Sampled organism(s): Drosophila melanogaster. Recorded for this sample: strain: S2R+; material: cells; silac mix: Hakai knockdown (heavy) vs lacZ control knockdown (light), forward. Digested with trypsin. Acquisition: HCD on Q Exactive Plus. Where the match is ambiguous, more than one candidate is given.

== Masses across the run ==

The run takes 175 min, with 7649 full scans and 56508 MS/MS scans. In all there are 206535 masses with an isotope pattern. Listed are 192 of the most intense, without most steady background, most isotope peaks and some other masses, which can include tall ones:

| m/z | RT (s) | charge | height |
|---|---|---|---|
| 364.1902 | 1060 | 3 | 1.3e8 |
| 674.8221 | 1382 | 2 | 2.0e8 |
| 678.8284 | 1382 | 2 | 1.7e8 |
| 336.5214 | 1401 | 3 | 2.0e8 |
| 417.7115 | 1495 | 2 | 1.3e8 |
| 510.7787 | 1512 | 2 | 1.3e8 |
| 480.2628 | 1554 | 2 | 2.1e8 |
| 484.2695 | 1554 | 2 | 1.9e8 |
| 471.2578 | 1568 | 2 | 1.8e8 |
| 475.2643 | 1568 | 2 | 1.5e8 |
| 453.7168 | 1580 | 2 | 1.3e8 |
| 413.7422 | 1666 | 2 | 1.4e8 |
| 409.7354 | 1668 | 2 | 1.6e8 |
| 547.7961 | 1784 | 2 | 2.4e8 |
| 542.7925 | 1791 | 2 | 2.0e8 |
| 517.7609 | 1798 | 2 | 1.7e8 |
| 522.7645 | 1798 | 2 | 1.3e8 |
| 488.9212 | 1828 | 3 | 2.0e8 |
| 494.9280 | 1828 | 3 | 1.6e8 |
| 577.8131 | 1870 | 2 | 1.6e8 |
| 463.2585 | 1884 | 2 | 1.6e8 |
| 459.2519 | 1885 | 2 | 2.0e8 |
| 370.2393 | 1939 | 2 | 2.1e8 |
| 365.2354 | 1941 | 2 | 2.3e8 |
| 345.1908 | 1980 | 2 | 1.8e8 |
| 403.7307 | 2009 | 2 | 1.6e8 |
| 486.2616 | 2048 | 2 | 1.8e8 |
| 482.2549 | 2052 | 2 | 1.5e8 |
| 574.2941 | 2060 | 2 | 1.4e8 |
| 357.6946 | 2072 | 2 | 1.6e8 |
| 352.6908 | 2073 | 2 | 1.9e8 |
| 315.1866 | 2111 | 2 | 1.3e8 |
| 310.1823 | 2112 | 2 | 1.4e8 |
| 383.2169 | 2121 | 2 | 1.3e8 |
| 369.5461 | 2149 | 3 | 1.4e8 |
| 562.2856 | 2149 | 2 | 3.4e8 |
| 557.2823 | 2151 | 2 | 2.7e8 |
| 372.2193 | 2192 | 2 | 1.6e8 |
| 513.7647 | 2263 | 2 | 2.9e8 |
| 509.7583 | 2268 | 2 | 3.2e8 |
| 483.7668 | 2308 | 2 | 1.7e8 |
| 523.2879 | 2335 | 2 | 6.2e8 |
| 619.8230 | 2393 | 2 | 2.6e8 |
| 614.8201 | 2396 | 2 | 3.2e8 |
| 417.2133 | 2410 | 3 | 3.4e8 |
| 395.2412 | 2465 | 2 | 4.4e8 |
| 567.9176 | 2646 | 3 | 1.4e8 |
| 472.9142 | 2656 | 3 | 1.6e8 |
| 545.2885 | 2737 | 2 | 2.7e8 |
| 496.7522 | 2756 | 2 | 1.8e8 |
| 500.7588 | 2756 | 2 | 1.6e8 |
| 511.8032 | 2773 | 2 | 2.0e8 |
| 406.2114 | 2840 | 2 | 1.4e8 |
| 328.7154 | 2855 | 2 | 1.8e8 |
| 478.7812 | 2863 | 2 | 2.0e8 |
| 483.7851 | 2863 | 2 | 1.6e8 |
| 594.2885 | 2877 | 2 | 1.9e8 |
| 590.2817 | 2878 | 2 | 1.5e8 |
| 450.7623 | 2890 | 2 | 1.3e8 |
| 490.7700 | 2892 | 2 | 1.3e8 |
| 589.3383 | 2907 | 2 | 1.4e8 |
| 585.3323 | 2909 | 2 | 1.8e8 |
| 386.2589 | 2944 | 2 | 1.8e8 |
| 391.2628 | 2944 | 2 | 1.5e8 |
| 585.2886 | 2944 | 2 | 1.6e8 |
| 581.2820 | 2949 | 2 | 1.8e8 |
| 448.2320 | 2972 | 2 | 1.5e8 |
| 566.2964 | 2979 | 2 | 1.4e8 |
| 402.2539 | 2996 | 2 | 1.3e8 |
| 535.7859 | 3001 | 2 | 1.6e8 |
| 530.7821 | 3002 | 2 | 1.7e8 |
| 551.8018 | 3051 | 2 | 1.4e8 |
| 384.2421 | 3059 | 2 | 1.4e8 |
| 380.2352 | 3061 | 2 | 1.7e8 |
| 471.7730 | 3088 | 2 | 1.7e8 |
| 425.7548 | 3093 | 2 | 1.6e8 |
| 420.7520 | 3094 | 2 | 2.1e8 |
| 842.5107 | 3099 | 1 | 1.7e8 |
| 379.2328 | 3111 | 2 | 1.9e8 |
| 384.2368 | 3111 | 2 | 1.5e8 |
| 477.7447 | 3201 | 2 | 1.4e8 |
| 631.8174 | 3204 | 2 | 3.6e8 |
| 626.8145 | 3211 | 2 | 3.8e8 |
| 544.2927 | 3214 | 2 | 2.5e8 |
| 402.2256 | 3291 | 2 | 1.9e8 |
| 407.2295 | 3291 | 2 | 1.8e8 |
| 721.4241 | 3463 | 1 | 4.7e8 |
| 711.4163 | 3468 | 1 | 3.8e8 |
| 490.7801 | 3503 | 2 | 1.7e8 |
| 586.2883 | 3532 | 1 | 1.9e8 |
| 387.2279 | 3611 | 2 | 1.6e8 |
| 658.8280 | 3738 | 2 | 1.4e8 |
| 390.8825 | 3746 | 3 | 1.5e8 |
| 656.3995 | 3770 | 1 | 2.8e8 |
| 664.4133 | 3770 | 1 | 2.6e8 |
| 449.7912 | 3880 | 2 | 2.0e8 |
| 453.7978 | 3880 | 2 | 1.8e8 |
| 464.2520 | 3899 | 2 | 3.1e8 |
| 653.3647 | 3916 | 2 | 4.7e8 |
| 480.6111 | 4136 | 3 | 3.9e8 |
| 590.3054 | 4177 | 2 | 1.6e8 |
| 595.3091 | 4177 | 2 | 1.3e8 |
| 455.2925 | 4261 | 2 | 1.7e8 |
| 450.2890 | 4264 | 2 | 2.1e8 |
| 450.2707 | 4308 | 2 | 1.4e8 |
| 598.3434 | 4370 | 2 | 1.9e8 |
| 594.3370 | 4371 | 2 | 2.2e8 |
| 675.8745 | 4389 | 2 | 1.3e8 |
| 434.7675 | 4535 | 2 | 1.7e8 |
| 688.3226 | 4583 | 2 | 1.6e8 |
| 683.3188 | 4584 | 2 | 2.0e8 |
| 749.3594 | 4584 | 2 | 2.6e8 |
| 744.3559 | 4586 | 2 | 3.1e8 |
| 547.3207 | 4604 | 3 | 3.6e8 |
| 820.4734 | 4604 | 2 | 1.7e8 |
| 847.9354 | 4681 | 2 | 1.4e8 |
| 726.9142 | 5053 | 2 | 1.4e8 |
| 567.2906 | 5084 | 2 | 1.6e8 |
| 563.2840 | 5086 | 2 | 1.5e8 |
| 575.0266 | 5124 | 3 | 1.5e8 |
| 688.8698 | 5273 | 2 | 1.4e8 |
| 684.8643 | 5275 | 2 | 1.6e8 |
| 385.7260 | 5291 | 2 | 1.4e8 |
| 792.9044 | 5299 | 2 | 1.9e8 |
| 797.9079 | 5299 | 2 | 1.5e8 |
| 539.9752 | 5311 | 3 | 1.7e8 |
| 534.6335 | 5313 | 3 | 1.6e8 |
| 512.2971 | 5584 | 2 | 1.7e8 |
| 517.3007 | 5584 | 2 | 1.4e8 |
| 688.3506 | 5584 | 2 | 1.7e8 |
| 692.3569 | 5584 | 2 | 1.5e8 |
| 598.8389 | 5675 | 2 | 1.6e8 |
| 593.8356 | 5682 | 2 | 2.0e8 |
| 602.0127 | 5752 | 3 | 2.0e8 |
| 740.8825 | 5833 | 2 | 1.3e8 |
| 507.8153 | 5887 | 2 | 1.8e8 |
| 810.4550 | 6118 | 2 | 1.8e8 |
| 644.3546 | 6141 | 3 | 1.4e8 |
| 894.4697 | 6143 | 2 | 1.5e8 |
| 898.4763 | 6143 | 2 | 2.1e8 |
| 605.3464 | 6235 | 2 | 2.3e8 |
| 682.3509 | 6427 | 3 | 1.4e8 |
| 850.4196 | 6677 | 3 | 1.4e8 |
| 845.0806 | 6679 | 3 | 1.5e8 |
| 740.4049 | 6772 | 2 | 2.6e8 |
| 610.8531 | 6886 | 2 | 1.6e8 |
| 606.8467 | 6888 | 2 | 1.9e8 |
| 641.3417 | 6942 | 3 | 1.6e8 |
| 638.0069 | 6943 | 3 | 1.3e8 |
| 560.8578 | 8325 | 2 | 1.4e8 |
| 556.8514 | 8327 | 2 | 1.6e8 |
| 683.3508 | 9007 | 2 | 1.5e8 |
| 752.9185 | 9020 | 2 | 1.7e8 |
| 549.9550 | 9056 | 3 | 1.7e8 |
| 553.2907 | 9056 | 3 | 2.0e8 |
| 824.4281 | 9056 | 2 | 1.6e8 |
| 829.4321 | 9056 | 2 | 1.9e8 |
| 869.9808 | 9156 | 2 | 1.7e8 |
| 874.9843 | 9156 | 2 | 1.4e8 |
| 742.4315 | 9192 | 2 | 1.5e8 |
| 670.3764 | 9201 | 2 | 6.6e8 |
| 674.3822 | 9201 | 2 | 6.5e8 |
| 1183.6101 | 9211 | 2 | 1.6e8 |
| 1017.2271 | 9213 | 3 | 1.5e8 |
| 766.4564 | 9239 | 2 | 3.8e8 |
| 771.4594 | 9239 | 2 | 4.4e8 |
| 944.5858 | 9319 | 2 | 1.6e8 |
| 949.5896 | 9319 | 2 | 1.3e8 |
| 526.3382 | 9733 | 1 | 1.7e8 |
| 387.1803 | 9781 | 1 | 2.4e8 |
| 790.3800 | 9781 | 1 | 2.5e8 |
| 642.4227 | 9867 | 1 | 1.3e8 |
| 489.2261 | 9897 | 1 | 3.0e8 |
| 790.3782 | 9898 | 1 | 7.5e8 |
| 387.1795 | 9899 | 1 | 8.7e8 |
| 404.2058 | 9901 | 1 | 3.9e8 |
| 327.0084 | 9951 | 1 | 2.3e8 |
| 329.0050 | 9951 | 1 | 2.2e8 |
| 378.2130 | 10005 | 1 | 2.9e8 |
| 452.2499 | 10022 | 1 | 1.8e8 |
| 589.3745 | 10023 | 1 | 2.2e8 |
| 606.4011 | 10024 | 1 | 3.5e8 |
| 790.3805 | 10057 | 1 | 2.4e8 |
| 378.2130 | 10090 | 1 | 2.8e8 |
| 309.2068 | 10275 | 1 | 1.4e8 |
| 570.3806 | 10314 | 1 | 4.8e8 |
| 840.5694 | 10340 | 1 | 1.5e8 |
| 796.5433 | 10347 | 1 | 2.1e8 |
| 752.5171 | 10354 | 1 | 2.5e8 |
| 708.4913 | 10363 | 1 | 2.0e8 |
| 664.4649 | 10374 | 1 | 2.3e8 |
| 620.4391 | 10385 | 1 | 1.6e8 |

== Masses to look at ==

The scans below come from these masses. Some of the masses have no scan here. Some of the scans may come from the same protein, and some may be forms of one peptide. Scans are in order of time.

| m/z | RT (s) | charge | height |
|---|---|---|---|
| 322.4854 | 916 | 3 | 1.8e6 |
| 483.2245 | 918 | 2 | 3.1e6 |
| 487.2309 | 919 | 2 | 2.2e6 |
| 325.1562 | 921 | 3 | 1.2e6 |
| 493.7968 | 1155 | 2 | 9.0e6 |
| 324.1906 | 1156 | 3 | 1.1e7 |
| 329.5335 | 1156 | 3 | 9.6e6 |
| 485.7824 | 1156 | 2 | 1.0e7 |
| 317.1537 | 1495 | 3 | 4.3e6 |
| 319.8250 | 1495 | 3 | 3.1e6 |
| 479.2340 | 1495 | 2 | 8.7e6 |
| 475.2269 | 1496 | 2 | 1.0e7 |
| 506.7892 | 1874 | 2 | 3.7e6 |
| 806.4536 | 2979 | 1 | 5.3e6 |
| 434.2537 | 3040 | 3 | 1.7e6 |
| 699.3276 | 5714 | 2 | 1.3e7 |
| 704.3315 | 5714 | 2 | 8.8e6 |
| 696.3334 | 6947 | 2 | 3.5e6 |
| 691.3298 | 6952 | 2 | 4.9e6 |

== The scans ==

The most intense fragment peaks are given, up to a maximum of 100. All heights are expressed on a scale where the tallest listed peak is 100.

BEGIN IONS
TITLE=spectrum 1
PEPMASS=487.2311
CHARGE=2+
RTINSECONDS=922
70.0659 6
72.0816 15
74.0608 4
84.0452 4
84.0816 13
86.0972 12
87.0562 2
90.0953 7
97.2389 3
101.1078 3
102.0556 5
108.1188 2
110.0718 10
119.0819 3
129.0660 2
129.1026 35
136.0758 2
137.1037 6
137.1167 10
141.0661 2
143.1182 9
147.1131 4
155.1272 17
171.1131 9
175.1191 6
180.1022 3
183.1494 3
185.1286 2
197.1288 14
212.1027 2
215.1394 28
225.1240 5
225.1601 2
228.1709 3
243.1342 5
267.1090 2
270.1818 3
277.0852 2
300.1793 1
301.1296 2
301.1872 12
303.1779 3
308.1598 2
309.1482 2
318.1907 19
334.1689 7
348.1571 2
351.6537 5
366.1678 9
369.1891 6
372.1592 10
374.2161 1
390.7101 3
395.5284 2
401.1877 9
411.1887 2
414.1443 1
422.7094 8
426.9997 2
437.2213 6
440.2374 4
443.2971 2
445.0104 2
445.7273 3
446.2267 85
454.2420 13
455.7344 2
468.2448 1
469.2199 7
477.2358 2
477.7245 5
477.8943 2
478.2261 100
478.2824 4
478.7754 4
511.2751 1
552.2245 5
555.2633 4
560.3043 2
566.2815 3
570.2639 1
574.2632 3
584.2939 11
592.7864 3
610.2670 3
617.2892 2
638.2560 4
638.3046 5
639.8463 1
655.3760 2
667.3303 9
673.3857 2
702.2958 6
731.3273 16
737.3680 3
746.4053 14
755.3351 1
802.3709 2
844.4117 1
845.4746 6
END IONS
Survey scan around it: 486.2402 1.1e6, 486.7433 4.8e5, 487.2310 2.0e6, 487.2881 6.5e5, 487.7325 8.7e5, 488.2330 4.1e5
Putative peptide: ELM[Oxidation]EHYK[Label:13C(6)15N(2)]
Assignment confidence: high
Peaks accounted for:
* 155.1272 = y1 +K[Label:13C(6)15N(2)]
* 318.1907 = y2 +Y
* 584.2939 = y4 +EH
* 731.3273 = y5 +M[Oxidation]
* 366.1678 = y5^2+
* 844.4117 = y6 +L
* 422.7094 = y6^2+
* 243.1342 = b2 +EL
* 137.1167 = y1-H2O
* 300.1793 = y2-H2O
* 566.2815 = y4-H2O
* 667.3303 = y5-CH4SO
* 334.1689 = y5-CH4SO^2+
* 390.7101 = y6-CH4SO^2+
* 225.1240 = b2-H2O
* 372.1592 = b3-H2O
* 638.2560 = b5-H2O
* 755.3351 = b6-CH4SO
* 102.0556 = a1
* 215.1394 = a2
* 478.2261 = precursor-H2O^2+
* 414.1443 = internal-M[Oxidation]EH
* 84.0452 = E-H2O immonium
* 86.0972 = L/I immonium
* 110.0718 = H immonium
* 136.0758 = Y immonium

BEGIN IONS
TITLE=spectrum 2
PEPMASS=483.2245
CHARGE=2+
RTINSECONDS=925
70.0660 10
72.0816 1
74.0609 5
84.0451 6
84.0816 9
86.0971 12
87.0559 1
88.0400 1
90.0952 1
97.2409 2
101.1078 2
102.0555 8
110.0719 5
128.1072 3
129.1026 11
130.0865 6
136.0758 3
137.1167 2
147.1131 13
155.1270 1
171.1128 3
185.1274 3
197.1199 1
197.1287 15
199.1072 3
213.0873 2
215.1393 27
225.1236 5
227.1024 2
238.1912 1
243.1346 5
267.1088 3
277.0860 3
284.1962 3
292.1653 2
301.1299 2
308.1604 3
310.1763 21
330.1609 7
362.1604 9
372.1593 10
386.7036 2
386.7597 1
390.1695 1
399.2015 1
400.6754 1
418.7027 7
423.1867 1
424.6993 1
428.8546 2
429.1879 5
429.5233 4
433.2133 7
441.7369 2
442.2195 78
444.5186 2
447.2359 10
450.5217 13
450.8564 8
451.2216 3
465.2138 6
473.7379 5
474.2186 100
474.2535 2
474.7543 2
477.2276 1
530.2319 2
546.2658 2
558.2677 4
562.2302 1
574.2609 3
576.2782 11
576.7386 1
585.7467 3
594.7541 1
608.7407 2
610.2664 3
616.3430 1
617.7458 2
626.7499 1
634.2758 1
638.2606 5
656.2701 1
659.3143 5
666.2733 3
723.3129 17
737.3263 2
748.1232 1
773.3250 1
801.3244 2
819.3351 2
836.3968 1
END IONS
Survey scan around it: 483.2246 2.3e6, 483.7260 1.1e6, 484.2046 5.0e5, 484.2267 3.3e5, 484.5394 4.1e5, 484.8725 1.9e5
Relative to scan 1, the neutral mass is about 8.01 Da lighter. Shared peaks include scan 1's b2. Shifted by that mass, divided by the ion's charge: scan 1's y1 to 147.1131, y2 to 310.1763, y4 to 576.2782, y5 to 723.3129, y5^2+ to 362.1604.
Putative peptide: ELM[Oxidation]EHYK
Assignment confidence: high
Peaks accounted for:
* 147.1131 = y1 +K
* 310.1763 = y2 +Y
* 447.2359 = y3 +H
* 576.2782 = y4 +E
* 723.3129 = y5 +M[Oxidation]
* 362.1604 = y5^2+
* 836.3968 = y6 +L
* 418.7027 = y6^2+
* 243.1346 = b2 +EL
* 390.1695 = b3 +M[Oxidation]
* 656.2701 = b5 +EH
* 819.3351 = b6 +Y
* 129.1026 = y1-H2O
* 130.0865 = y1-NH3
* 292.1653 = y2-H2O
* 558.2677 = y4-H2O
* 659.3143 = y5-CH4SO
* 330.1609 = y5-CH4SO^2+
* 386.7036 = y6-CH4SO^2+
* 225.1236 = b2-H2O
* 372.1593 = b3-H2O
* 638.2606 = b5-H2O
* 801.3244 = b6-H2O
* 102.0555 = a1
* 215.1393 = a2
* 451.2216 = precursor-CH4SO^2+
* 474.2186 = precursor-H2O^2+
* 267.1088 = internal-EH
* 277.0860 = internal-M[Oxidation]E
* 301.1299 = internal-HY
* 84.0451 = E-H2O immonium
* 84.0816 = K-NH3 immonium
* 86.0971 = L/I immonium
* 101.1078 = K immonium
* 110.0719 = H immonium
* 136.0758 = Y immonium

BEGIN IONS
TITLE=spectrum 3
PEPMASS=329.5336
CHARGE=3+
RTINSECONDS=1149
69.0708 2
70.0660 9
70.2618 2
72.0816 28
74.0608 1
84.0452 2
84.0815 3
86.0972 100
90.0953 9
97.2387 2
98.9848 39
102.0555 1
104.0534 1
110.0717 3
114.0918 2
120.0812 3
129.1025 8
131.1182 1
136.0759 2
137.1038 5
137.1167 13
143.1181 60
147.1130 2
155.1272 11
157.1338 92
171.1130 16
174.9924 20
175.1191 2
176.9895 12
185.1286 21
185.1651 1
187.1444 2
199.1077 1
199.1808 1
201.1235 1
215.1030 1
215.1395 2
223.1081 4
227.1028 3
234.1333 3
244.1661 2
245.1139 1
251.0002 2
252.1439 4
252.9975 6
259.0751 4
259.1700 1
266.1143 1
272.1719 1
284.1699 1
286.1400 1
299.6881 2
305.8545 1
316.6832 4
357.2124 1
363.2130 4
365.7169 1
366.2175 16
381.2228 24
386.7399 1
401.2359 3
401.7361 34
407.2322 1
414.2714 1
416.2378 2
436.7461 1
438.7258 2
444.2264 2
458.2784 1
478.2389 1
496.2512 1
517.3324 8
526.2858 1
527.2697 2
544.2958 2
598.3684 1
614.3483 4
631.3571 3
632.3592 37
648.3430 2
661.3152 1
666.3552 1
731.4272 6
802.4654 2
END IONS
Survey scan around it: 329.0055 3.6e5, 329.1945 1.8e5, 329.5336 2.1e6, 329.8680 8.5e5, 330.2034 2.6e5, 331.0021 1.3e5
Putative peptide: AIAVDK[Label:13C(6)15N(2)]PEK[Label:13C(6)15N(2)]
Assignment confidence: high
Peaks accounted for:
* 155.1272 = y1 +K[Label:13C(6)15N(2)]
* 284.1699 = y2 +E
* 381.2228 = y3 +P
* 517.3324 = y4 +K[Label:13C(6)15N(2)]
* 259.1700 = y4^2+
* 632.3592 = y5 +D
* 316.6832 = y5^2+
* 731.4272 = y6 +V
* 366.2175 = y6^2+
* 802.4654 = y7 +A
* 401.7361 = y7^2+
* 458.2784 = y8^2+ +I
* 305.8545 = y8^3+
* 185.1286 = b2 +AI
* 137.1167 = y1-H2O
* 363.2130 = y3-H2O
* 614.3483 = y5-H2O
* 357.2124 = y6-H2O^2+
* 157.1338 = a2
* 143.1181 = internal-AV-CO
* 171.1130 = internal-AV
* 199.1077 = internal-PE-CO
* 215.1030 = internal-VD
* 227.1028 = internal-PE
* 252.1439 = internal-DK[Label:13C(6)15N(2)]
* 286.1400 = internal-AVD
* 478.2389 = internal-DK[Label:13C(6)15N(2)]PE
* 70.0660 = P immonium
* 72.0816 = V immonium
* 84.0452 = E-H2O immonium
* 86.0972 = L/I immonium
* 102.0555 = E immonium

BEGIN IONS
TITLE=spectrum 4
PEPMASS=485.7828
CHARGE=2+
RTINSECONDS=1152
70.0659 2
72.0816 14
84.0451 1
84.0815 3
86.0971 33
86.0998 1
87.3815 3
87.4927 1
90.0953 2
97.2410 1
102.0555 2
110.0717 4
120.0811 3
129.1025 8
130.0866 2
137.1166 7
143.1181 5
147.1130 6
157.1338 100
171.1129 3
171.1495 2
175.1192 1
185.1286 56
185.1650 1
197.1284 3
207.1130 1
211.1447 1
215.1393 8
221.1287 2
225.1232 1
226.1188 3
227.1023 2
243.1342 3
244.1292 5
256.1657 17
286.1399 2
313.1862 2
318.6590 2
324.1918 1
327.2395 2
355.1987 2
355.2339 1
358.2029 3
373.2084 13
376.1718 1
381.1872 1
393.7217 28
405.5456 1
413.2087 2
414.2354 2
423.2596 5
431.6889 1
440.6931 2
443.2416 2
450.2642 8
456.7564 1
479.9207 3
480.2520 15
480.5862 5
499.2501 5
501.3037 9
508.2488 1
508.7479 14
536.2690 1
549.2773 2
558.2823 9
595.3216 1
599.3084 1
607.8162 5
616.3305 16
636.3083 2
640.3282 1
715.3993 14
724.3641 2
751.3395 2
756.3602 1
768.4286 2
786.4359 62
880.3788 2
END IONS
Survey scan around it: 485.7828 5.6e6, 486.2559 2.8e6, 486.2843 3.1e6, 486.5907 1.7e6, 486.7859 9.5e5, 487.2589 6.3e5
Relative to scan 3, this peptide measures about 16.03 Da lighter. Shared peaks include that scan's b2. Shifted by that mass, divided by the ion's charge: that scan's y4 to 501.3037, y5 to 616.3305, y6 to 715.3993, y6^2+ to 358.2029, y7 to 786.4359.
Putative peptide: AIAVDKPEK
Assignment confidence: high
Peaks accounted for:
* 147.1130 = y1 +K
* 373.2084 = y3 +PE
* 501.3037 = y4 +K
* 616.3305 = y5 +D
* 715.3993 = y6 +V
* 358.2029 = y6^2+
* 786.4359 = y7 +A
* 393.7217 = y7^2+
* 450.2642 = y8^2+ +I
* 185.1286 = b2 +AI
* 256.1657 = b3 +A
* 355.2339 = b4 +V
* 129.1025 = y1-H2O
* 130.0866 = y1-NH3
* 355.1987 = y3-H2O
* 599.3084 = y5-NH3
* 768.4286 = y7-H2O
* 157.1338 = a2
* 327.2395 = a4
* 143.1181 = internal-AV-CO
* 171.1129 = internal-AV
* 227.1023 = internal-PE
* 244.1292 = internal-DK
* 286.1399 = internal-AVD
* 414.2354 = internal-AVDK
* 70.0659 = P immonium
* 72.0816 = V immonium
* 84.0451 = E-H2O immonium
* 84.0815 = K-NH3 immonium
* 86.0971 = L/I immonium
* 102.0555 = E immonium

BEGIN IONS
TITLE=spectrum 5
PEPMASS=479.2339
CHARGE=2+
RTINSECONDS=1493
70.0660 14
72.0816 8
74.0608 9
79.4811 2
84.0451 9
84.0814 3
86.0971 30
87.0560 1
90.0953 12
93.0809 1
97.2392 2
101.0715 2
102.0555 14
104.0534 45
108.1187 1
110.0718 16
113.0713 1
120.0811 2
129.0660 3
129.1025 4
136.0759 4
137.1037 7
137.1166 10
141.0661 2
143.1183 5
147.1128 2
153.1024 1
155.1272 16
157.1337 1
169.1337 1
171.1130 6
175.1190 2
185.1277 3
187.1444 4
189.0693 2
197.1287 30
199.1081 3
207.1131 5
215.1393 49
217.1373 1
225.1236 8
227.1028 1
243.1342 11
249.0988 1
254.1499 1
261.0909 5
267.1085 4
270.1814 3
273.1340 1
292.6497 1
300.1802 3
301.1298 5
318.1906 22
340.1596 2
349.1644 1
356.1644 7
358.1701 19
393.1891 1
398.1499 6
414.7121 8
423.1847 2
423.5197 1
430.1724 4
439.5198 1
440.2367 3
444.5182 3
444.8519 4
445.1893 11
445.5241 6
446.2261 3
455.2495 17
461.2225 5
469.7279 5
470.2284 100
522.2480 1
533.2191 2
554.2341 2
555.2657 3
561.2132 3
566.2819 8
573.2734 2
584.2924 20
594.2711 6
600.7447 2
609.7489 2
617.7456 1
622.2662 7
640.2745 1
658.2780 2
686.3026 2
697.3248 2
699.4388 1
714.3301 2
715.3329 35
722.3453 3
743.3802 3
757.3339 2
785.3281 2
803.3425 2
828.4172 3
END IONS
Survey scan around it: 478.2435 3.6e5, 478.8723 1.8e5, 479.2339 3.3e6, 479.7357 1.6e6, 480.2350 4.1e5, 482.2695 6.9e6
Against scan 1, the neutral mass is about 15.99 Da lighter. Recurring here: that scan's b2, y1, y2 and y4. Shifted by that mass, divided by the ion's charge: that scan's y5 to 715.3329, y5^2+ to 358.1701, y6 to 828.4172, y6^2+ to 414.7121.
Putative peptide: ELMEHYK[Label:13C(6)15N(2)]
Assignment confidence: high
Peaks accounted for:
* 155.1272 = y1 +K[Label:13C(6)15N(2)]
* 318.1906 = y2 +Y
* 455.2495 = y3 +H
* 584.2924 = y4 +E
* 292.6497 = y4^2+
* 715.3329 = y5 +M
* 358.1701 = y5^2+
* 828.4172 = y6 +L
* 414.7121 = y6^2+
* 243.1342 = b2 +EL
* 640.2745 = b5 +MEH
* 803.3425 = b6 +Y
* 137.1166 = y1-H2O
* 300.1802 = y2-H2O
* 566.2819 = y4-H2O
* 697.3248 = y5-H2O
* 349.1644 = y5-H2O^2+
* 225.1236 = b2-H2O
* 356.1644 = b3-H2O
* 622.2662 = b5-H2O
* 785.3281 = b6-H2O
* 102.0555 = a1
* 215.1393 = a2
* 470.2284 = precursor-H2O^2+
* 249.0988 = internal-EH-H2O
* 261.0909 = internal-ME
* 267.1085 = internal-EH
* 273.1340 = internal-HY-CO
* 301.1298 = internal-HY
* 398.1499 = internal-MEH
* 430.1724 = internal-EHY
* 561.2132 = internal-MEHY
* 84.0451 = E-H2O immonium
* 86.0971 = L/I immonium
* 104.0534 = M immonium
* 110.0718 = H immonium
* 136.0759 = Y immonium

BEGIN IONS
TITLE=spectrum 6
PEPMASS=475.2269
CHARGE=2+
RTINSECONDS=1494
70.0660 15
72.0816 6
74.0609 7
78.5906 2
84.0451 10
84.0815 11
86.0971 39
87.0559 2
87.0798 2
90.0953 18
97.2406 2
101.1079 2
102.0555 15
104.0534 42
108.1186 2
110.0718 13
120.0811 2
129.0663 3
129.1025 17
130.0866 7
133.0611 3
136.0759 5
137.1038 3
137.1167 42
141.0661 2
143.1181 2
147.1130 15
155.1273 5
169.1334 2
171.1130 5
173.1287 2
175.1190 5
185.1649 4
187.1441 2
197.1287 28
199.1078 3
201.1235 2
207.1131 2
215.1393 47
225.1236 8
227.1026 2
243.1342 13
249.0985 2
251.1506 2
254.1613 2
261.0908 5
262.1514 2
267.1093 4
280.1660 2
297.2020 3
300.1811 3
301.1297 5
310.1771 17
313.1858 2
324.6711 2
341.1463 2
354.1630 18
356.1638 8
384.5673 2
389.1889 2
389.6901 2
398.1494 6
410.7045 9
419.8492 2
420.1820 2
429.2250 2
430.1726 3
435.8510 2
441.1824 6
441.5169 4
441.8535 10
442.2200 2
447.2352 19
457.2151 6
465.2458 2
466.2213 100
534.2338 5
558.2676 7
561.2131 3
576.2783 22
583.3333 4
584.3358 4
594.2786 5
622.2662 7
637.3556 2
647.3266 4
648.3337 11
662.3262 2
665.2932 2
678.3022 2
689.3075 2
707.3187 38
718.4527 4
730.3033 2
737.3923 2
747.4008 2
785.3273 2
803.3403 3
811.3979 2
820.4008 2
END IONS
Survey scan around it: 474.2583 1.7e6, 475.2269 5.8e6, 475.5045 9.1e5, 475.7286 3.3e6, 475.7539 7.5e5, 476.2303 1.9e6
Against scan 5, the neutral mass is about 8.01 Da lighter. Recurring here: that scan's b2 and b6. Moved by the same mass: scan 5's y1 to 147.1130, y2 to 310.1771, y3 to 447.2352, y4 to 576.2783, y5 to 707.3187.
Putative peptide: ELMEHYK
Assignment confidence: high
Peaks accounted for:
* 147.1130 = y1 +K
* 310.1771 = y2 +Y
* 447.2352 = y3 +H
* 576.2783 = y4 +E
* 707.3187 = y5 +M
* 354.1630 = y5^2+
* 820.4008 = y6 +L
* 410.7045 = y6^2+
* 243.1342 = b2 +EL
* 803.3403 = b6
* 129.1025 = y1-H2O
* 130.0866 = y1-NH3
* 429.2250 = y3-H2O
* 558.2676 = y4-H2O
* 689.3075 = y5-H2O
* 225.1236 = b2-H2O
* 356.1638 = b3-H2O
* 622.2662 = b5-H2O
* 785.3273 = b6-H2O
* 102.0555 = a1
* 215.1393 = a2
* 466.2213 = precursor-H2O^2+
* 249.0985 = internal-EH-H2O
* 261.0908 = internal-ME
* 267.1093 = internal-EH
* 301.1297 = internal-HY
* 398.1494 = internal-MEH
* 430.1726 = internal-EHY
* 561.2131 = internal-MEHY
* 84.0451 = E-H2O immonium
* 84.0815 = K-NH3 immonium
* 86.0971 = L/I immonium
* 101.1079 = K immonium
* 104.0534 = M immonium
* 110.0718 = H immonium
* 136.0759 = Y immonium

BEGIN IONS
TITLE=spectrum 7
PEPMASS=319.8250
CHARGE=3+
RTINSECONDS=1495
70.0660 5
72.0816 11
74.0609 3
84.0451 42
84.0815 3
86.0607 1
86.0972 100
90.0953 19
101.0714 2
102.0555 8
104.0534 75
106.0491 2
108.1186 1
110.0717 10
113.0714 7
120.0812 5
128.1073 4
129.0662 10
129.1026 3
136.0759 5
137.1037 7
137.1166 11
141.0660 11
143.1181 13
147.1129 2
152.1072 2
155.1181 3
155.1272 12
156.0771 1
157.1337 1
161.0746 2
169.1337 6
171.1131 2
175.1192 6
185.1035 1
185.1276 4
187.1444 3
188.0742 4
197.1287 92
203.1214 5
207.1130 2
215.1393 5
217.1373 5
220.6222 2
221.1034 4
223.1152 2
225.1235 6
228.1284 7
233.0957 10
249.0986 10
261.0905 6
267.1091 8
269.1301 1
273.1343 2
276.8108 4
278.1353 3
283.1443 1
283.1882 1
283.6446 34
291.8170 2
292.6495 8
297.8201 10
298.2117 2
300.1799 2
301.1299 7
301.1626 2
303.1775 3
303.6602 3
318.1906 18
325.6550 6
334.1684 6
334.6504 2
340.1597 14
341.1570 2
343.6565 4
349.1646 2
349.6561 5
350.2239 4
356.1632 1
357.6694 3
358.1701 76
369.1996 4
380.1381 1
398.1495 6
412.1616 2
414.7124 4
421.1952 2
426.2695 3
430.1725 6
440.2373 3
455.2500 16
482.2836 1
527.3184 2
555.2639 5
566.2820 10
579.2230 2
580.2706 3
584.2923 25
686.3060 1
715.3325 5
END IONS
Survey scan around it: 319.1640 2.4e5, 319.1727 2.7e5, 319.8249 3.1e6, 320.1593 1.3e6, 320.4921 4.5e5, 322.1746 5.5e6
The same neutral mass as scan 5, at another charge and at about the same time. The peaks in common include scan 5's y1, y2, y3, y4, y4^2+, y5, y5^2+ and y6^2+.
Putative peptide: ELMEHYK[Label:13C(6)15N(2)]
Assignment confidence: high
Peaks accounted for:
* 155.1272 = y1 +K[Label:13C(6)15N(2)]
* 318.1906 = y2 +Y
* 455.2500 = y3 +H
* 228.1284 = y3^2+
* 584.2923 = y4 +E
* 292.6495 = y4^2+
* 715.3325 = y5 +M
* 358.1701 = y5^2+
* 414.7124 = y6^2+ +L
* 276.8108 = y6^3+
* 137.1166 = y1-H2O
* 300.1799 = y2-H2O
* 301.1626 = y2-NH3
* 566.2820 = y4-H2O
* 283.6446 = y4-H2O^2+
* 349.1646 = y5-H2O^2+
* 349.6561 = y5-NH3^2+
* 225.1235 = b2-H2O
* 356.1632 = b3-H2O
* 102.0555 = a1
* 215.1393 = a2
* 233.0957 = internal-ME-CO
* 249.0986 = internal-EH-H2O
* 261.0905 = internal-ME
* 267.1091 = internal-EH
* 273.1343 = internal-HY-CO
* 301.1299 = internal-HY
* 380.1381 = internal-MEH-H2O
* 398.1495 = internal-MEH
* 412.1616 = internal-EHY-H2O
* 430.1725 = internal-EHY
* 84.0451 = E-H2O immonium
* 86.0972 = L/I immonium
* 104.0534 = M immonium
* 110.0717 = H immonium
* 136.0759 = Y immonium

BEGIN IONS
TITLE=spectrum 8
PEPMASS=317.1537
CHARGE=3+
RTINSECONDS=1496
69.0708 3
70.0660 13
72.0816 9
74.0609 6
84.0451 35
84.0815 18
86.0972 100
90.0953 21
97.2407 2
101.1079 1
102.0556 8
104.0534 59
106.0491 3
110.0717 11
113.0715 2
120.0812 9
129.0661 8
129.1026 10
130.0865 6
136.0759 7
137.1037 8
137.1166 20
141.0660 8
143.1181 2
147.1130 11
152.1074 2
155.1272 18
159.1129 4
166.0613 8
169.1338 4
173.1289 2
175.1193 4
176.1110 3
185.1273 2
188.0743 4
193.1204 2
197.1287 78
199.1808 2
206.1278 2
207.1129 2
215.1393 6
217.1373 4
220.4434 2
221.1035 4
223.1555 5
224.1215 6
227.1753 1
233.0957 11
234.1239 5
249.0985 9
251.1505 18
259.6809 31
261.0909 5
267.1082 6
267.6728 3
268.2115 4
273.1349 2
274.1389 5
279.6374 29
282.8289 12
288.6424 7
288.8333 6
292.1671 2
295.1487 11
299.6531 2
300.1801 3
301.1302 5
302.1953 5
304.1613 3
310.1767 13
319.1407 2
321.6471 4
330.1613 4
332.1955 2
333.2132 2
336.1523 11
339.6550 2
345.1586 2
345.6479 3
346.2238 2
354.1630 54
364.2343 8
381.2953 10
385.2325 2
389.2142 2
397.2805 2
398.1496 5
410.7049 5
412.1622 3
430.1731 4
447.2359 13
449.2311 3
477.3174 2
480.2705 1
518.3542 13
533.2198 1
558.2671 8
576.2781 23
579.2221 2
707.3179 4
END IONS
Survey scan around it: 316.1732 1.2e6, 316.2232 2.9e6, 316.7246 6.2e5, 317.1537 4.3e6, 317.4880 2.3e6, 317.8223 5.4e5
The same neutral mass as scan 6, at another charge and at about the same time. Shared peaks include that scan's y1, y2, y3, y4, y5, y5^2+ and y6^2+.
Putative peptide: ELMEHYK
Assignment confidence: high
Peaks accounted for:
* 147.1130 = y1 +K
* 74.0609 = y1^2+
* 310.1767 = y2 +Y
* 447.2359 = y3 +H
* 224.1215 = y3^2+
* 576.2781 = y4 +E
* 288.6424 = y4^2+
* 707.3179 = y5 +M
* 354.1630 = y5^2+
* 410.7049 = y6^2+ +L
* 274.1389 = y6^3+
* 129.1026 = y1-H2O
* 130.0865 = y1-NH3
* 292.1671 = y2-H2O
* 558.2671 = y4-H2O
* 279.6374 = y4-H2O^2+
* 345.1586 = y5-H2O^2+
* 345.6479 = y5-NH3^2+
* 102.0556 = a1
* 215.1393 = a2
* 233.0957 = internal-ME-CO
* 249.0985 = internal-EH-H2O
* 261.0909 = internal-ME
* 267.1082 = internal-EH
* 273.1349 = internal-HY-CO
* 301.1302 = internal-HY
* 398.1496 = internal-MEH
* 412.1622 = internal-EHY-H2O
* 430.1731 = internal-EHY
* 84.0451 = E-H2O immonium
* 84.0815 = K-NH3 immonium
* 86.0972 = L/I immonium
* 101.1079 = K immonium
* 104.0534 = M immonium
* 110.0717 = H immonium
* 136.0759 = Y immonium

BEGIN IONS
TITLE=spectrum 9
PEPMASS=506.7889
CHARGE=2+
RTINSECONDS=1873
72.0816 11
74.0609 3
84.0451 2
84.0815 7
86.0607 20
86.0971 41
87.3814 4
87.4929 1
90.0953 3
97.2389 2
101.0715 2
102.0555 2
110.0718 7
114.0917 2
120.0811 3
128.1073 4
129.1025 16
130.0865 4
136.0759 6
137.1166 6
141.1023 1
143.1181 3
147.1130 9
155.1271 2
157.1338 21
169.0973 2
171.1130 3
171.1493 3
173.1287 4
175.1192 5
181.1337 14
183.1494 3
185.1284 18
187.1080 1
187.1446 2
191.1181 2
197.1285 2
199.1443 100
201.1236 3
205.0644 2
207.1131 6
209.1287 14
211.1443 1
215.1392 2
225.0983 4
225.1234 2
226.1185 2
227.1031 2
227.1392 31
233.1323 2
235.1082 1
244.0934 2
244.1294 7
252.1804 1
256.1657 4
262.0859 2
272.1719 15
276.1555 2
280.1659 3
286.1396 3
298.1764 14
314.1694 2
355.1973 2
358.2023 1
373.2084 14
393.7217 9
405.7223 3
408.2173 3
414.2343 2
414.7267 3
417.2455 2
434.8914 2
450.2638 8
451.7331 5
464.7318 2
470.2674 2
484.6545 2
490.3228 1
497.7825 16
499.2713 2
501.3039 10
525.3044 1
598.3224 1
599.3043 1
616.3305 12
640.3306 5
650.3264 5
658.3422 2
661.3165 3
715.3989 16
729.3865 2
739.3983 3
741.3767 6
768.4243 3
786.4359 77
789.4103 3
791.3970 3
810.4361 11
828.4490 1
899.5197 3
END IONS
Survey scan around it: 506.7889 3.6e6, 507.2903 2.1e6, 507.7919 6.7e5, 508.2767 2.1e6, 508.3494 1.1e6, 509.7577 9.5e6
Compared with scan 4, this peptide measures about 42.01 Da heavier. Recurring here: scan 4's y3, y4, y5, y6, y6^2+, y7, y7^2+ and y8^2+. Shifted by that mass: that scan's b2 to 227.1392, b3 to 298.1764.
Putative peptide: [Acetyl]-AIAVDKPEK
Assignment confidence: medium
Peaks accounted for:
* 147.1130 = y1 +K
* 276.1555 = y2 +E
* 373.2084 = y3 +P
* 501.3039 = y4 +K
* 616.3305 = y5 +D
* 715.3989 = y6 +V
* 358.2023 = y6^2+
* 786.4359 = y7 +A
* 393.7217 = y7^2+
* 899.5197 = y8 +I
* 450.2638 = y8^2+
* 227.1392 = b2 +[Acetyl]-AI
* 298.1764 = b3 +A
* 129.1025 = y1-H2O
* 130.0865 = y1-NH3
* 355.1973 = y3-H2O
* 598.3224 = y5-H2O
* 599.3043 = y5-NH3
* 768.4243 = y7-H2O
* 209.1287 = b2-H2O
* 280.1659 = b3-H2O
* 86.0607 = a1
* 199.1443 = a2
* 497.7825 = precursor-H2O^2+
* 143.1181 = internal-AV-CO
* 157.1338 = internal-IA-CO
* 171.1130 = internal-AV
* 185.1284 = internal-IA
* 227.1031 = internal-PE
* 244.1294 = internal-DK
* 286.1396 = internal-AVD
* 414.2343 = internal-AVDK
* 72.0816 = V immonium
* 84.0451 = E-H2O immonium
* 84.0815 = K-NH3 immonium
* 86.0971 = L/I immonium
* 102.0555 = E immonium

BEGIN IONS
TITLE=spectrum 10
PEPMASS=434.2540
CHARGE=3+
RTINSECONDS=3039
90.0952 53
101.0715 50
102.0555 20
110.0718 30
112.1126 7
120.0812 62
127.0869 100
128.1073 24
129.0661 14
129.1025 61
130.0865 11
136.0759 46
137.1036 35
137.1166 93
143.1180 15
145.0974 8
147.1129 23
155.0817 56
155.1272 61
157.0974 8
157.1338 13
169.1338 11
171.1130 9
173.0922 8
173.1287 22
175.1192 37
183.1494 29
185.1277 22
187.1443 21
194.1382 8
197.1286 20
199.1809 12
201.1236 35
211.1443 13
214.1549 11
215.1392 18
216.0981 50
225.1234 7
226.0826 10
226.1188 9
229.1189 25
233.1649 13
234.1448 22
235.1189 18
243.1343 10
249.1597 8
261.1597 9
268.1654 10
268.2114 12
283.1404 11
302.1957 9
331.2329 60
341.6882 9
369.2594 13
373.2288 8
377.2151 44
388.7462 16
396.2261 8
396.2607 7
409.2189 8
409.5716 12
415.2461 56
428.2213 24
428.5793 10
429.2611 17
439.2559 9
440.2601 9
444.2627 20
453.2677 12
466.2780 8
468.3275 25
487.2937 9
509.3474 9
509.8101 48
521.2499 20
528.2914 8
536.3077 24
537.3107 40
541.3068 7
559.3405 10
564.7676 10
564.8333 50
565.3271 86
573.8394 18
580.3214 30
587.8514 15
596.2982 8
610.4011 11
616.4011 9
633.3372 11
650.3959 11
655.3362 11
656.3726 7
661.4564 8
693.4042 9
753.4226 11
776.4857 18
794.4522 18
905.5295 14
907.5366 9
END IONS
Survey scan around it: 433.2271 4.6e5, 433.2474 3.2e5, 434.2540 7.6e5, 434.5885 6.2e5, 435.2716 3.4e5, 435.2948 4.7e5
Putative peptide: GPQLEDGK[Label:13C(6)15N(2)]VTLK[Label:13C(6)15N(2)]
Assignment confidence: high
Peaks accounted for:
* 155.1272 = y1 +K[Label:13C(6)15N(2)]
* 268.2114 = y2 +L
* 369.2594 = y3 +T
* 468.3275 = y4 +V
* 661.4564 = y6 +GK[Label:13C(6)15N(2)]
* 331.2329 = y6^2+
* 776.4857 = y7 +D
* 388.7462 = y7^2+
* 905.5295 = y8 +E
* 453.2677 = y8^2+
* 509.8101 = y9^2+ +L
* 573.8394 = y10^2+ +Q
* 415.2461 = y11^3+ +P
* 155.0817 = b2 +GP
* 283.1404 = b3 +Q
* 396.2261 = b4 +L
* 137.1166 = y1-H2O
* 444.2627 = y8-H2O^2+
* 564.8333 = y10-H2O^2+
* 565.3271 = y10-NH3^2+
* 127.0869 = a2
* 428.5793 = precursor-NH3^3+
* 101.0715 = Q immonium
* 102.0555 = E immonium

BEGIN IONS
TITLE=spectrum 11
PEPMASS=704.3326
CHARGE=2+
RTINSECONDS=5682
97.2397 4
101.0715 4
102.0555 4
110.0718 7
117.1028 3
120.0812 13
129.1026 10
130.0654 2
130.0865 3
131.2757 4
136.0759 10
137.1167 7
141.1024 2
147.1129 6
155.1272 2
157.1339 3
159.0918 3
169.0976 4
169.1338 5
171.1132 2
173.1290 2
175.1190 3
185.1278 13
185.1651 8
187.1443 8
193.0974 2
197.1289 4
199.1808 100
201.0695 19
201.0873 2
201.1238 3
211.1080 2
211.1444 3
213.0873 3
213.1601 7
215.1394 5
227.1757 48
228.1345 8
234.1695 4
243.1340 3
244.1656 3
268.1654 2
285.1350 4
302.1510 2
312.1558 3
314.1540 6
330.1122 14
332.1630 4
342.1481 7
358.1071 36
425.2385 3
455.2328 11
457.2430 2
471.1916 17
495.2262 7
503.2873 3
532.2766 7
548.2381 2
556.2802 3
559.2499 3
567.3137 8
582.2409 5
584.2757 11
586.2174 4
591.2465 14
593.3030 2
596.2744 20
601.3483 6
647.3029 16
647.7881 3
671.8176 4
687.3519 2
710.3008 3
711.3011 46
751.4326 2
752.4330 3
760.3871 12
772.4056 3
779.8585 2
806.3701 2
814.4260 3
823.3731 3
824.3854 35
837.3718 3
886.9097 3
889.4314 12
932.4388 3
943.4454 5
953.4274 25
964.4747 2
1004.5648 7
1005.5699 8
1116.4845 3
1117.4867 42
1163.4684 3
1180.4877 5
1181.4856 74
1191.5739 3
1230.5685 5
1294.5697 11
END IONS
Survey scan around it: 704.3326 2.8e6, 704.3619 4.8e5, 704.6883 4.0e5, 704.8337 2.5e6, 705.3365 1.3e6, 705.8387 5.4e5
Putative peptide: ILC[Nethylmaleimide]EIDTYM[Oxidation]R[Label:13C(6)15N(4)]
Assignment confidence: high
Peaks accounted for:
* 185.1278 = y1 +R[Label:13C(6)15N(4)]
* 332.1630 = y2 +M[Oxidation]
* 495.2262 = y3 +Y
* 596.2744 = y4 +T
* 711.3011 = y5 +D
* 824.3854 = y6 +I
* 953.4274 = y7 +E
* 1181.4856 = y8 +C[Nethylmaleimide]
* 591.2465 = y8^2+
* 1294.5697 = y9 +L
* 647.7881 = y9^2+
* 227.1757 = b2 +IL
* 455.2328 = b3 +C[Nethylmaleimide]
* 584.2757 = b4 +E
* 268.1654 = y2-CH4SO
* 314.1540 = y2-H2O
* 532.2766 = y4-CH4SO
* 647.3029 = y5-CH4SO
* 760.3871 = y6-CH4SO
* 806.3701 = y6-H2O
* 889.4314 = y7-CH4SO
* 1117.4867 = y8-CH4SO
* 1163.4684 = y8-H2O
* 559.2499 = y8-CH4SO^2+
* 582.2409 = y8-H2O^2+
* 1230.5685 = y9-CH4SO
* 199.1808 = a2
* 556.2802 = a4
* 215.1394 = internal-EI-CO
* 243.1340 = internal-EI
* 330.1122 = internal-C[Nethylmaleimide]E-CO
* 342.1481 = internal-LC[Nethylmaleimide]
* 358.1071 = internal-C[Nethylmaleimide]E
* 471.1916 = internal-LC[Nethylmaleimide]E
* 586.2174 = internal-C[Nethylmaleimide]EID
* 102.0555 = E immonium
* 136.0759 = Y immonium

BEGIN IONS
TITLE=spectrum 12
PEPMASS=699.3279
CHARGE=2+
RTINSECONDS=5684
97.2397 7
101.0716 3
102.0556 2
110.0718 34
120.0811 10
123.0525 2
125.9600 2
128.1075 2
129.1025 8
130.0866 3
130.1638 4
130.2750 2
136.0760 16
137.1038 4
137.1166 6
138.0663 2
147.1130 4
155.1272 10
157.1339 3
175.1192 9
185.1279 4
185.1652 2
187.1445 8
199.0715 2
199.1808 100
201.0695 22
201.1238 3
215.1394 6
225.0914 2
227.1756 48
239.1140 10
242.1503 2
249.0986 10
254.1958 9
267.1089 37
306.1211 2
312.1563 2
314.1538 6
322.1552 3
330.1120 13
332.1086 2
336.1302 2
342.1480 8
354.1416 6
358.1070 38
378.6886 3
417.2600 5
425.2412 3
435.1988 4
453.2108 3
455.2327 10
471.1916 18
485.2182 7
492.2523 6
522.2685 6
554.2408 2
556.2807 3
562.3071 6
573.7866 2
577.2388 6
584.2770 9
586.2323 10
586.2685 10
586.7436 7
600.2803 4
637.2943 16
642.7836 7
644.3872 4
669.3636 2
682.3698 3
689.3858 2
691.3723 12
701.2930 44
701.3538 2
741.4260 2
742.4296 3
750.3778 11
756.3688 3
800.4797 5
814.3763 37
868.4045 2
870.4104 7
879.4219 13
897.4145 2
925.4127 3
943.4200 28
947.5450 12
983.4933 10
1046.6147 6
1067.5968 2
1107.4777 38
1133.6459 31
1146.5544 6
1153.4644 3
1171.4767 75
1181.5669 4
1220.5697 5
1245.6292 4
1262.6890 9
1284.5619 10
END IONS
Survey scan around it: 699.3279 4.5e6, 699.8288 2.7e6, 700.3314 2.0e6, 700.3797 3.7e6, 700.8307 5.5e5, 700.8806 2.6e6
Relative to scan 11, this peptide measures about 10.01 Da lighter. The peaks in common include scan 11's b2, b3 and b4. Shifted by that mass: scan 11's y1 to 175.1192, y2 to 322.1552, y3 to 485.2182, y4 to 586.2685, y5 to 701.2930.
Putative peptide: ILC[Nethylmaleimide]EIDTYM[Oxidation]R
Assignment confidence: high
Peaks accounted for:
* 175.1192 = y1 +R
* 322.1552 = y2 +M[Oxidation]
* 485.2182 = y3 +Y
* 586.2685 = y4 +T
* 701.2930 = y5 +D
* 814.3763 = y6 +I
* 943.4200 = y7 +E
* 1171.4767 = y8 +C[Nethylmaleimide]
* 1284.5619 = y9 +L
* 642.7836 = y9^2+
* 227.1756 = b2 +IL
* 455.2327 = b3 +C[Nethylmaleimide]
* 584.2770 = b4 +E
* 522.2685 = y4-CH4SO
* 637.2943 = y5-CH4SO
* 342.1480 = y5-H2O^2+
* 750.3778 = y6-CH4SO
* 879.4219 = y7-CH4SO
* 925.4127 = y7-H2O
* 1107.4777 = y8-CH4SO
* 1153.4644 = y8-H2O
* 577.2388 = y8-H2O^2+
* 1220.5697 = y9-CH4SO
* 199.1808 = a2
* 556.2807 = a4
* 330.1120 = internal-C[Nethylmaleimide]E-CO
* 358.1070 = internal-C[Nethylmaleimide]E
* 471.1916 = internal-LC[Nethylmaleimide]E
* 102.0556 = E immonium
* 136.0760 = Y immonium

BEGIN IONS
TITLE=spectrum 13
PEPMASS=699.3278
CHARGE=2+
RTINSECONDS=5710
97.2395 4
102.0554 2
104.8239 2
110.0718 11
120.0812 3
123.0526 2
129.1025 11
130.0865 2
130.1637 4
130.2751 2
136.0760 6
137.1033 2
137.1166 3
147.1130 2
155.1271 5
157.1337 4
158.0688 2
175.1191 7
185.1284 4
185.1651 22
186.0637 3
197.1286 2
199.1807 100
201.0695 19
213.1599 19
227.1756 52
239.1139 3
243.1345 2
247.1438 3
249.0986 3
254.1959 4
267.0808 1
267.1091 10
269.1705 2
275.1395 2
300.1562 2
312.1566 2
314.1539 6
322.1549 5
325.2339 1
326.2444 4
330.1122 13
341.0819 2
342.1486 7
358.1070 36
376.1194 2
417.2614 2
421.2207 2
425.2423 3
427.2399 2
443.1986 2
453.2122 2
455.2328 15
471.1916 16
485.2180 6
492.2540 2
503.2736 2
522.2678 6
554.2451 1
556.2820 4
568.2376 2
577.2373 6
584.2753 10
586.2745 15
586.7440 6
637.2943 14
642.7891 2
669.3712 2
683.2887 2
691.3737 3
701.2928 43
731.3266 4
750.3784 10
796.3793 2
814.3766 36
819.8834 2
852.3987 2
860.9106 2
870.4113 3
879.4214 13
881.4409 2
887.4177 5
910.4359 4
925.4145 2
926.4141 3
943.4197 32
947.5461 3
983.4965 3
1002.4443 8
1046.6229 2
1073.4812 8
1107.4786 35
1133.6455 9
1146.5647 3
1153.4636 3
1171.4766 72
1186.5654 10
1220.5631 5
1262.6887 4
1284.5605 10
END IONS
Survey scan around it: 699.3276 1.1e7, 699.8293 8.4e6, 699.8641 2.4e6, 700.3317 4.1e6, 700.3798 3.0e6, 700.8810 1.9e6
Same precursor as scan 12 and at about the same time. The peaks in common include that scan's y2, y3, y5, y6, y7, y8, y9 and y9^2+.
Putative peptide: ILC[Nethylmaleimide]EIDTYM[Oxidation]R
Assignment confidence: high
Peaks accounted for:
* 175.1191 = y1 +R
* 322.1549 = y2 +M[Oxidation]
* 485.2180 = y3 +Y
* 701.2928 = y5 +DT
* 814.3766 = y6 +I
* 943.4197 = y7 +E
* 1171.4766 = y8 +C[Nethylmaleimide]
* 1284.5605 = y9 +L
* 642.7891 = y9^2+
* 227.1756 = b2 +IL
* 455.2328 = b3 +C[Nethylmaleimide]
* 584.2753 = b4 +E
* 421.2207 = y3-CH4SO
* 522.2678 = y4-CH4SO
* 637.2943 = y5-CH4SO
* 683.2887 = y5-H2O
* 342.1486 = y5-H2O^2+
* 750.3784 = y6-CH4SO
* 879.4214 = y7-CH4SO
* 925.4145 = y7-H2O
* 1107.4786 = y8-CH4SO
* 1153.4636 = y8-H2O
* 577.2373 = y8-H2O^2+
* 1220.5631 = y9-CH4SO
* 199.1807 = a2
* 427.2399 = a3
* 556.2820 = a4
* 243.1345 = internal-EI
* 330.1122 = internal-C[Nethylmaleimide]E-CO
* 358.1070 = internal-C[Nethylmaleimide]E
* 471.1916 = internal-LC[Nethylmaleimide]E
* 102.0554 = E immonium
* 136.0760 = Y immonium
* 926.4141 = y7-H2O isotope

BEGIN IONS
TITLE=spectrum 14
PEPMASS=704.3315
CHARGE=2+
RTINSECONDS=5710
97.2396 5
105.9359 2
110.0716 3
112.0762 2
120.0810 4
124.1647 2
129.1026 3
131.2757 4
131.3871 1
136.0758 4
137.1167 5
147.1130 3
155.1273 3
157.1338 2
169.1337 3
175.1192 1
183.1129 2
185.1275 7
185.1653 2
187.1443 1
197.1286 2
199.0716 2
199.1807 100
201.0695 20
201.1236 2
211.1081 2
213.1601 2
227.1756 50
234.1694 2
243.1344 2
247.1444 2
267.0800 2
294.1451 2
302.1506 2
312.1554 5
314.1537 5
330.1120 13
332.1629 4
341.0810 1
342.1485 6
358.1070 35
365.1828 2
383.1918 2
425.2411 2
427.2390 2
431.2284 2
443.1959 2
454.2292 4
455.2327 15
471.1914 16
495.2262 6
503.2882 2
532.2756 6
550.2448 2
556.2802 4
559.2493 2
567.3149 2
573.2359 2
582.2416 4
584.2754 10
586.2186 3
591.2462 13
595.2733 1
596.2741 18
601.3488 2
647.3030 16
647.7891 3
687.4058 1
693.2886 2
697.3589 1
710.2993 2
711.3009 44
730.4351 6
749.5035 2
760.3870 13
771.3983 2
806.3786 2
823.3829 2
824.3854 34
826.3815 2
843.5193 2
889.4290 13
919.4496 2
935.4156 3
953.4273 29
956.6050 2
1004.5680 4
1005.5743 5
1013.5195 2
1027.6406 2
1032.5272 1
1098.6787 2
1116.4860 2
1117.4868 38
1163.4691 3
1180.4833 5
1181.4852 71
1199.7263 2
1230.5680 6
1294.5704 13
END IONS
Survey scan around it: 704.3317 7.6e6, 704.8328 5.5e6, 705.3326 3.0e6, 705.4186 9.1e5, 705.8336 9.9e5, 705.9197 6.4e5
Same precursor as scan 11 and at about the same time. Recurring here: scan 11's y4, y5, y6, y7, y8, y8^2+, y9 and y9^2+.
Putative peptide: ILC[Nethylmaleimide]EIDTYM[Oxidation]R[Label:13C(6)15N(4)]
Assignment confidence: high
Peaks accounted for:
* 185.1275 = y1 +R[Label:13C(6)15N(4)]
* 332.1629 = y2 +M[Oxidation]
* 495.2262 = y3 +Y
* 596.2741 = y4 +T
* 711.3009 = y5 +D
* 824.3854 = y6 +I
* 953.4273 = y7 +E
* 1181.4852 = y8 +C[Nethylmaleimide]
* 591.2462 = y8^2+
* 1294.5704 = y9 +L
* 647.7891 = y9^2+
* 227.1756 = b2 +IL
* 455.2327 = b3 +C[Nethylmaleimide]
* 584.2754 = b4 +E
* 697.3589 = b5 +I
* 314.1537 = y2-H2O
* 431.2284 = y3-CH4SO
* 532.2756 = y4-CH4SO
* 647.3030 = y5-CH4SO
* 693.2886 = y5-H2O
* 760.3870 = y6-CH4SO
* 806.3786 = y6-H2O
* 889.4290 = y7-CH4SO
* 935.4156 = y7-H2O
* 1117.4868 = y8-CH4SO
* 1163.4691 = y8-H2O
* 559.2493 = y8-CH4SO^2+
* 582.2416 = y8-H2O^2+
* 1230.5680 = y9-CH4SO
* 199.1807 = a2
* 427.2390 = a3
* 556.2802 = a4
* 243.1344 = internal-EI
* 330.1120 = internal-C[Nethylmaleimide]E-CO
* 342.1485 = internal-LC[Nethylmaleimide]
* 358.1070 = internal-C[Nethylmaleimide]E
* 471.1914 = internal-LC[Nethylmaleimide]E
* 586.2186 = internal-C[Nethylmaleimide]EID
* 136.0758 = Y immonium

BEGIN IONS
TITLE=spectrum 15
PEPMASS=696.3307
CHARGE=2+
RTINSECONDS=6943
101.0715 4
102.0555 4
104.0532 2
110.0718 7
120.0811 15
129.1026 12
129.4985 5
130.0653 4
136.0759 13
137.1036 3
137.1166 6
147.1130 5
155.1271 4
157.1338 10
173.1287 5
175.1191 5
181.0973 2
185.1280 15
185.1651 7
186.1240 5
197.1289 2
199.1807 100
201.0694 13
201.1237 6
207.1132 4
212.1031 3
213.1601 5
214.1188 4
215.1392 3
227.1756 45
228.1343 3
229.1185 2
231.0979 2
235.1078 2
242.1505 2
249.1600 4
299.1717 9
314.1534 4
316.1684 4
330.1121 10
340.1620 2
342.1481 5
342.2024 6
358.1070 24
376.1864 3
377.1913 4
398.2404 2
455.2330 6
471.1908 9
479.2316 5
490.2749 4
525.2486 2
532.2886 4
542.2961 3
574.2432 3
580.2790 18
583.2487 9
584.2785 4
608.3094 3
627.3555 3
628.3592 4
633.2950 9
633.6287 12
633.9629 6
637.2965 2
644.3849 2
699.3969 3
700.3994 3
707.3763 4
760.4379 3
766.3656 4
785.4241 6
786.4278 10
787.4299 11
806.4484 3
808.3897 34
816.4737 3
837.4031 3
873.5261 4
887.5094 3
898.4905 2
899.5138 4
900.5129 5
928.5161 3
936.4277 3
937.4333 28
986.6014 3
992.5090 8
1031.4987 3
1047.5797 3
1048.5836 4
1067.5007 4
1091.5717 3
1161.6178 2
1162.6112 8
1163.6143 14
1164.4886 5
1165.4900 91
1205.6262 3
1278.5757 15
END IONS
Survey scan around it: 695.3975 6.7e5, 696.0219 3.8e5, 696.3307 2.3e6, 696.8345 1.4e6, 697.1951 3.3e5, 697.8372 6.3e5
Relative to scan 14, this peptide measures about 16.00 Da lighter. The peaks in common include scan 14's b2, b3, b4 and y1. Shifted by that mass: that scan's y2 to 316.1684, y3 to 479.2316, y4 to 580.2790, y6 to 808.3897, y7 to 937.4333.
Putative peptide: ILC[Nethylmaleimide]EIDTYMR[Label:13C(6)15N(4)]
Assignment confidence: fairly high
Peaks accounted for:
* 185.1280 = y1 +R[Label:13C(6)15N(4)]
* 316.1684 = y2 +M
* 479.2316 = y3 +Y
* 580.2790 = y4 +T
* 808.3897 = y6 +ID
* 937.4333 = y7 +E
* 1165.4900 = y8 +C[Nethylmaleimide]
* 583.2487 = y8^2+
* 1278.5757 = y9 +L
* 227.1756 = b2 +IL
* 455.2330 = b3 +C[Nethylmaleimide]
* 584.2785 = b4 +E
* 574.2432 = y8-H2O^2+
* 199.1807 = a2
* 201.1237 = internal-ID-CO
* 229.1185 = internal-ID
* 314.1534 = internal-LC[Nethylmaleimide]-CO
* 330.1121 = internal-C[Nethylmaleimide]E-CO
* 342.1481 = internal-LC[Nethylmaleimide]
* 358.1070 = internal-C[Nethylmaleimide]E
* 471.1908 = internal-LC[Nethylmaleimide]E
* 102.0555 = E immonium
* 104.0532 = M immonium
* 136.0759 = Y immonium

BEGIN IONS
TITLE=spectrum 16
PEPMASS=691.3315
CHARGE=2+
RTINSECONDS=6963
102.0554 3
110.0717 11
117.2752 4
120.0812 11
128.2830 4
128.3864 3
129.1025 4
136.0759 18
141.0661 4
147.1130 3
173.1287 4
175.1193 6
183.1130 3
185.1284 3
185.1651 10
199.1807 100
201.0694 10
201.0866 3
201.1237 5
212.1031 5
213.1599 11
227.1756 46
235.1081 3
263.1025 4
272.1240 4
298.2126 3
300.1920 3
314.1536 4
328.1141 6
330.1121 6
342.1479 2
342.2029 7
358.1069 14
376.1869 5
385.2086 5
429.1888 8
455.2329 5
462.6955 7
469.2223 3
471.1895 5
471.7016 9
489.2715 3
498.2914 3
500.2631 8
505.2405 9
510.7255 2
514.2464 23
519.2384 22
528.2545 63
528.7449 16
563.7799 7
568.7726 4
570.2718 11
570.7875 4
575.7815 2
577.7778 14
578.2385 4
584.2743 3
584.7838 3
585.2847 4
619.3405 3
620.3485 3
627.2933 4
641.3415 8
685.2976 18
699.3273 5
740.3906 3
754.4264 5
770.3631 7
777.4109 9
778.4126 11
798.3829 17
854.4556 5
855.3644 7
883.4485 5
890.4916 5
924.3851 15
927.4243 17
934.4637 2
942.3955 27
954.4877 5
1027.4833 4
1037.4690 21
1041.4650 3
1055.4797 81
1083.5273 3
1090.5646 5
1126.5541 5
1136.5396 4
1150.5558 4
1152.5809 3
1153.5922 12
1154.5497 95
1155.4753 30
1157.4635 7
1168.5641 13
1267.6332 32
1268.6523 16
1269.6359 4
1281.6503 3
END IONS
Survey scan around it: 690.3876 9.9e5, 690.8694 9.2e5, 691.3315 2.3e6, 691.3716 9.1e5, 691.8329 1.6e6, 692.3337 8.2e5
Against scan 15, this peptide measures about 10.00 Da lighter. Recurring here: that scan's b2, b3 and b4. Moved by the same mass: that scan's y3 to 469.2223, y4 to 570.2718, y6 to 798.3829, y7 to 927.4243, y8 to 1155.4753.
Putative peptide: ILC[Nethylmaleimide]EIDTYMR
Assignment confidence: high
Peaks accounted for:
* 175.1193 = y1 +R
* 469.2223 = y3 +YM
* 570.2718 = y4 +T
* 685.2976 = y5 +D
* 798.3829 = y6 +I
* 927.4243 = y7 +E
* 1155.4753 = y8 +C[Nethylmaleimide]
* 578.2385 = y8^2+
* 227.1756 = b2 +IL
* 455.2329 = b3 +C[Nethylmaleimide]
* 584.2743 = b4 +E
* 199.1807 = a2
* 471.1895 = internal-LC[Nethylmaleimide]E
* 102.0554 = E immonium
* 136.0759 = Y immonium
Likely interfering peptide: LIDFLSAGSTNLK [z=2] - y1 147.1130, b3 342.2029, b4 489.2715, y6 619.3405, y8 777.4109, y9 890.4916

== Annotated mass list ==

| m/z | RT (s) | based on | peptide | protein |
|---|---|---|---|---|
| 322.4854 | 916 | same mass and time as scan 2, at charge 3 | ELM[Oxidation]EHYK | PpD3 |
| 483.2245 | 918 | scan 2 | ELM[Oxidation]EHYK | PpD3 |
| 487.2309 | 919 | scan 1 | ELM[Oxidation]EHYK[Label:13C(6)15N(2)] | PpD3 |
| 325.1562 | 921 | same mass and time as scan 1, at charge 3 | ELM[Oxidation]EHYK[Label:13C(6)15N(2)] | PpD3 |
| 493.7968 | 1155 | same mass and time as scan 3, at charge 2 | AIAVDK[Label:13C(6)15N(2)]PEK[Label:13C(6)15N(2)] | PpD3 |
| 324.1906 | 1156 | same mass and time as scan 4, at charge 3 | AIAVDKPEK | PpD3 |
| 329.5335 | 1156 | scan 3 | AIAVDK[Label:13C(6)15N(2)]PEK[Label:13C(6)15N(2)] | PpD3 |
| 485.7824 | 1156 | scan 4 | AIAVDKPEK | PpD3 |
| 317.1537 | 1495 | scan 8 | ELMEHYK | PpD3 |
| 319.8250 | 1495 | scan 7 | ELMEHYK[Label:13C(6)15N(2)] | PpD3 |
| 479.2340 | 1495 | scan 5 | ELMEHYK[Label:13C(6)15N(2)] | PpD3 |
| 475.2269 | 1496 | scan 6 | ELMEHYK | PpD3 |
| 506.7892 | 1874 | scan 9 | [Acetyl]-AIAVDKPEK (uncertain) | PpD3, if the peptide is right |
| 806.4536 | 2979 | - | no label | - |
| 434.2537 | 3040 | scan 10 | GPQLEDGK[Label:13C(6)15N(2)]VTLK[Label:13C(6)15N(2)] | PpD3 |
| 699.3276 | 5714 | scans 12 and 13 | ILC[Nethylmaleimide]EIDTYM[Oxidation]R | PpD3 |
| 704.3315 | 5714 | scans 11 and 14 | ILC[Nethylmaleimide]EIDTYM[Oxidation]R[Label:13C(6)15N(4)] | PpD3 |
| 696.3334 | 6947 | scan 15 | ILC[Nethylmaleimide]EIDTYMR[Label:13C(6)15N(4)] | PpD3 |
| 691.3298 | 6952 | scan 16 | ILC[Nethylmaleimide]EIDTYMR | PpD3 |

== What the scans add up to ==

- Scans 1, 2, 3, 4, 5, 6, 7, 8, 10, 11, 12, 13, 14, 15 and 16: 4 peptides of protein-serine/threonine phosphatase (PpD3, Q9VH81). These scans cover residues 172-180, 200-211, 215-221 and 234-243 of its 520 residues. Scan 9 may belong here too.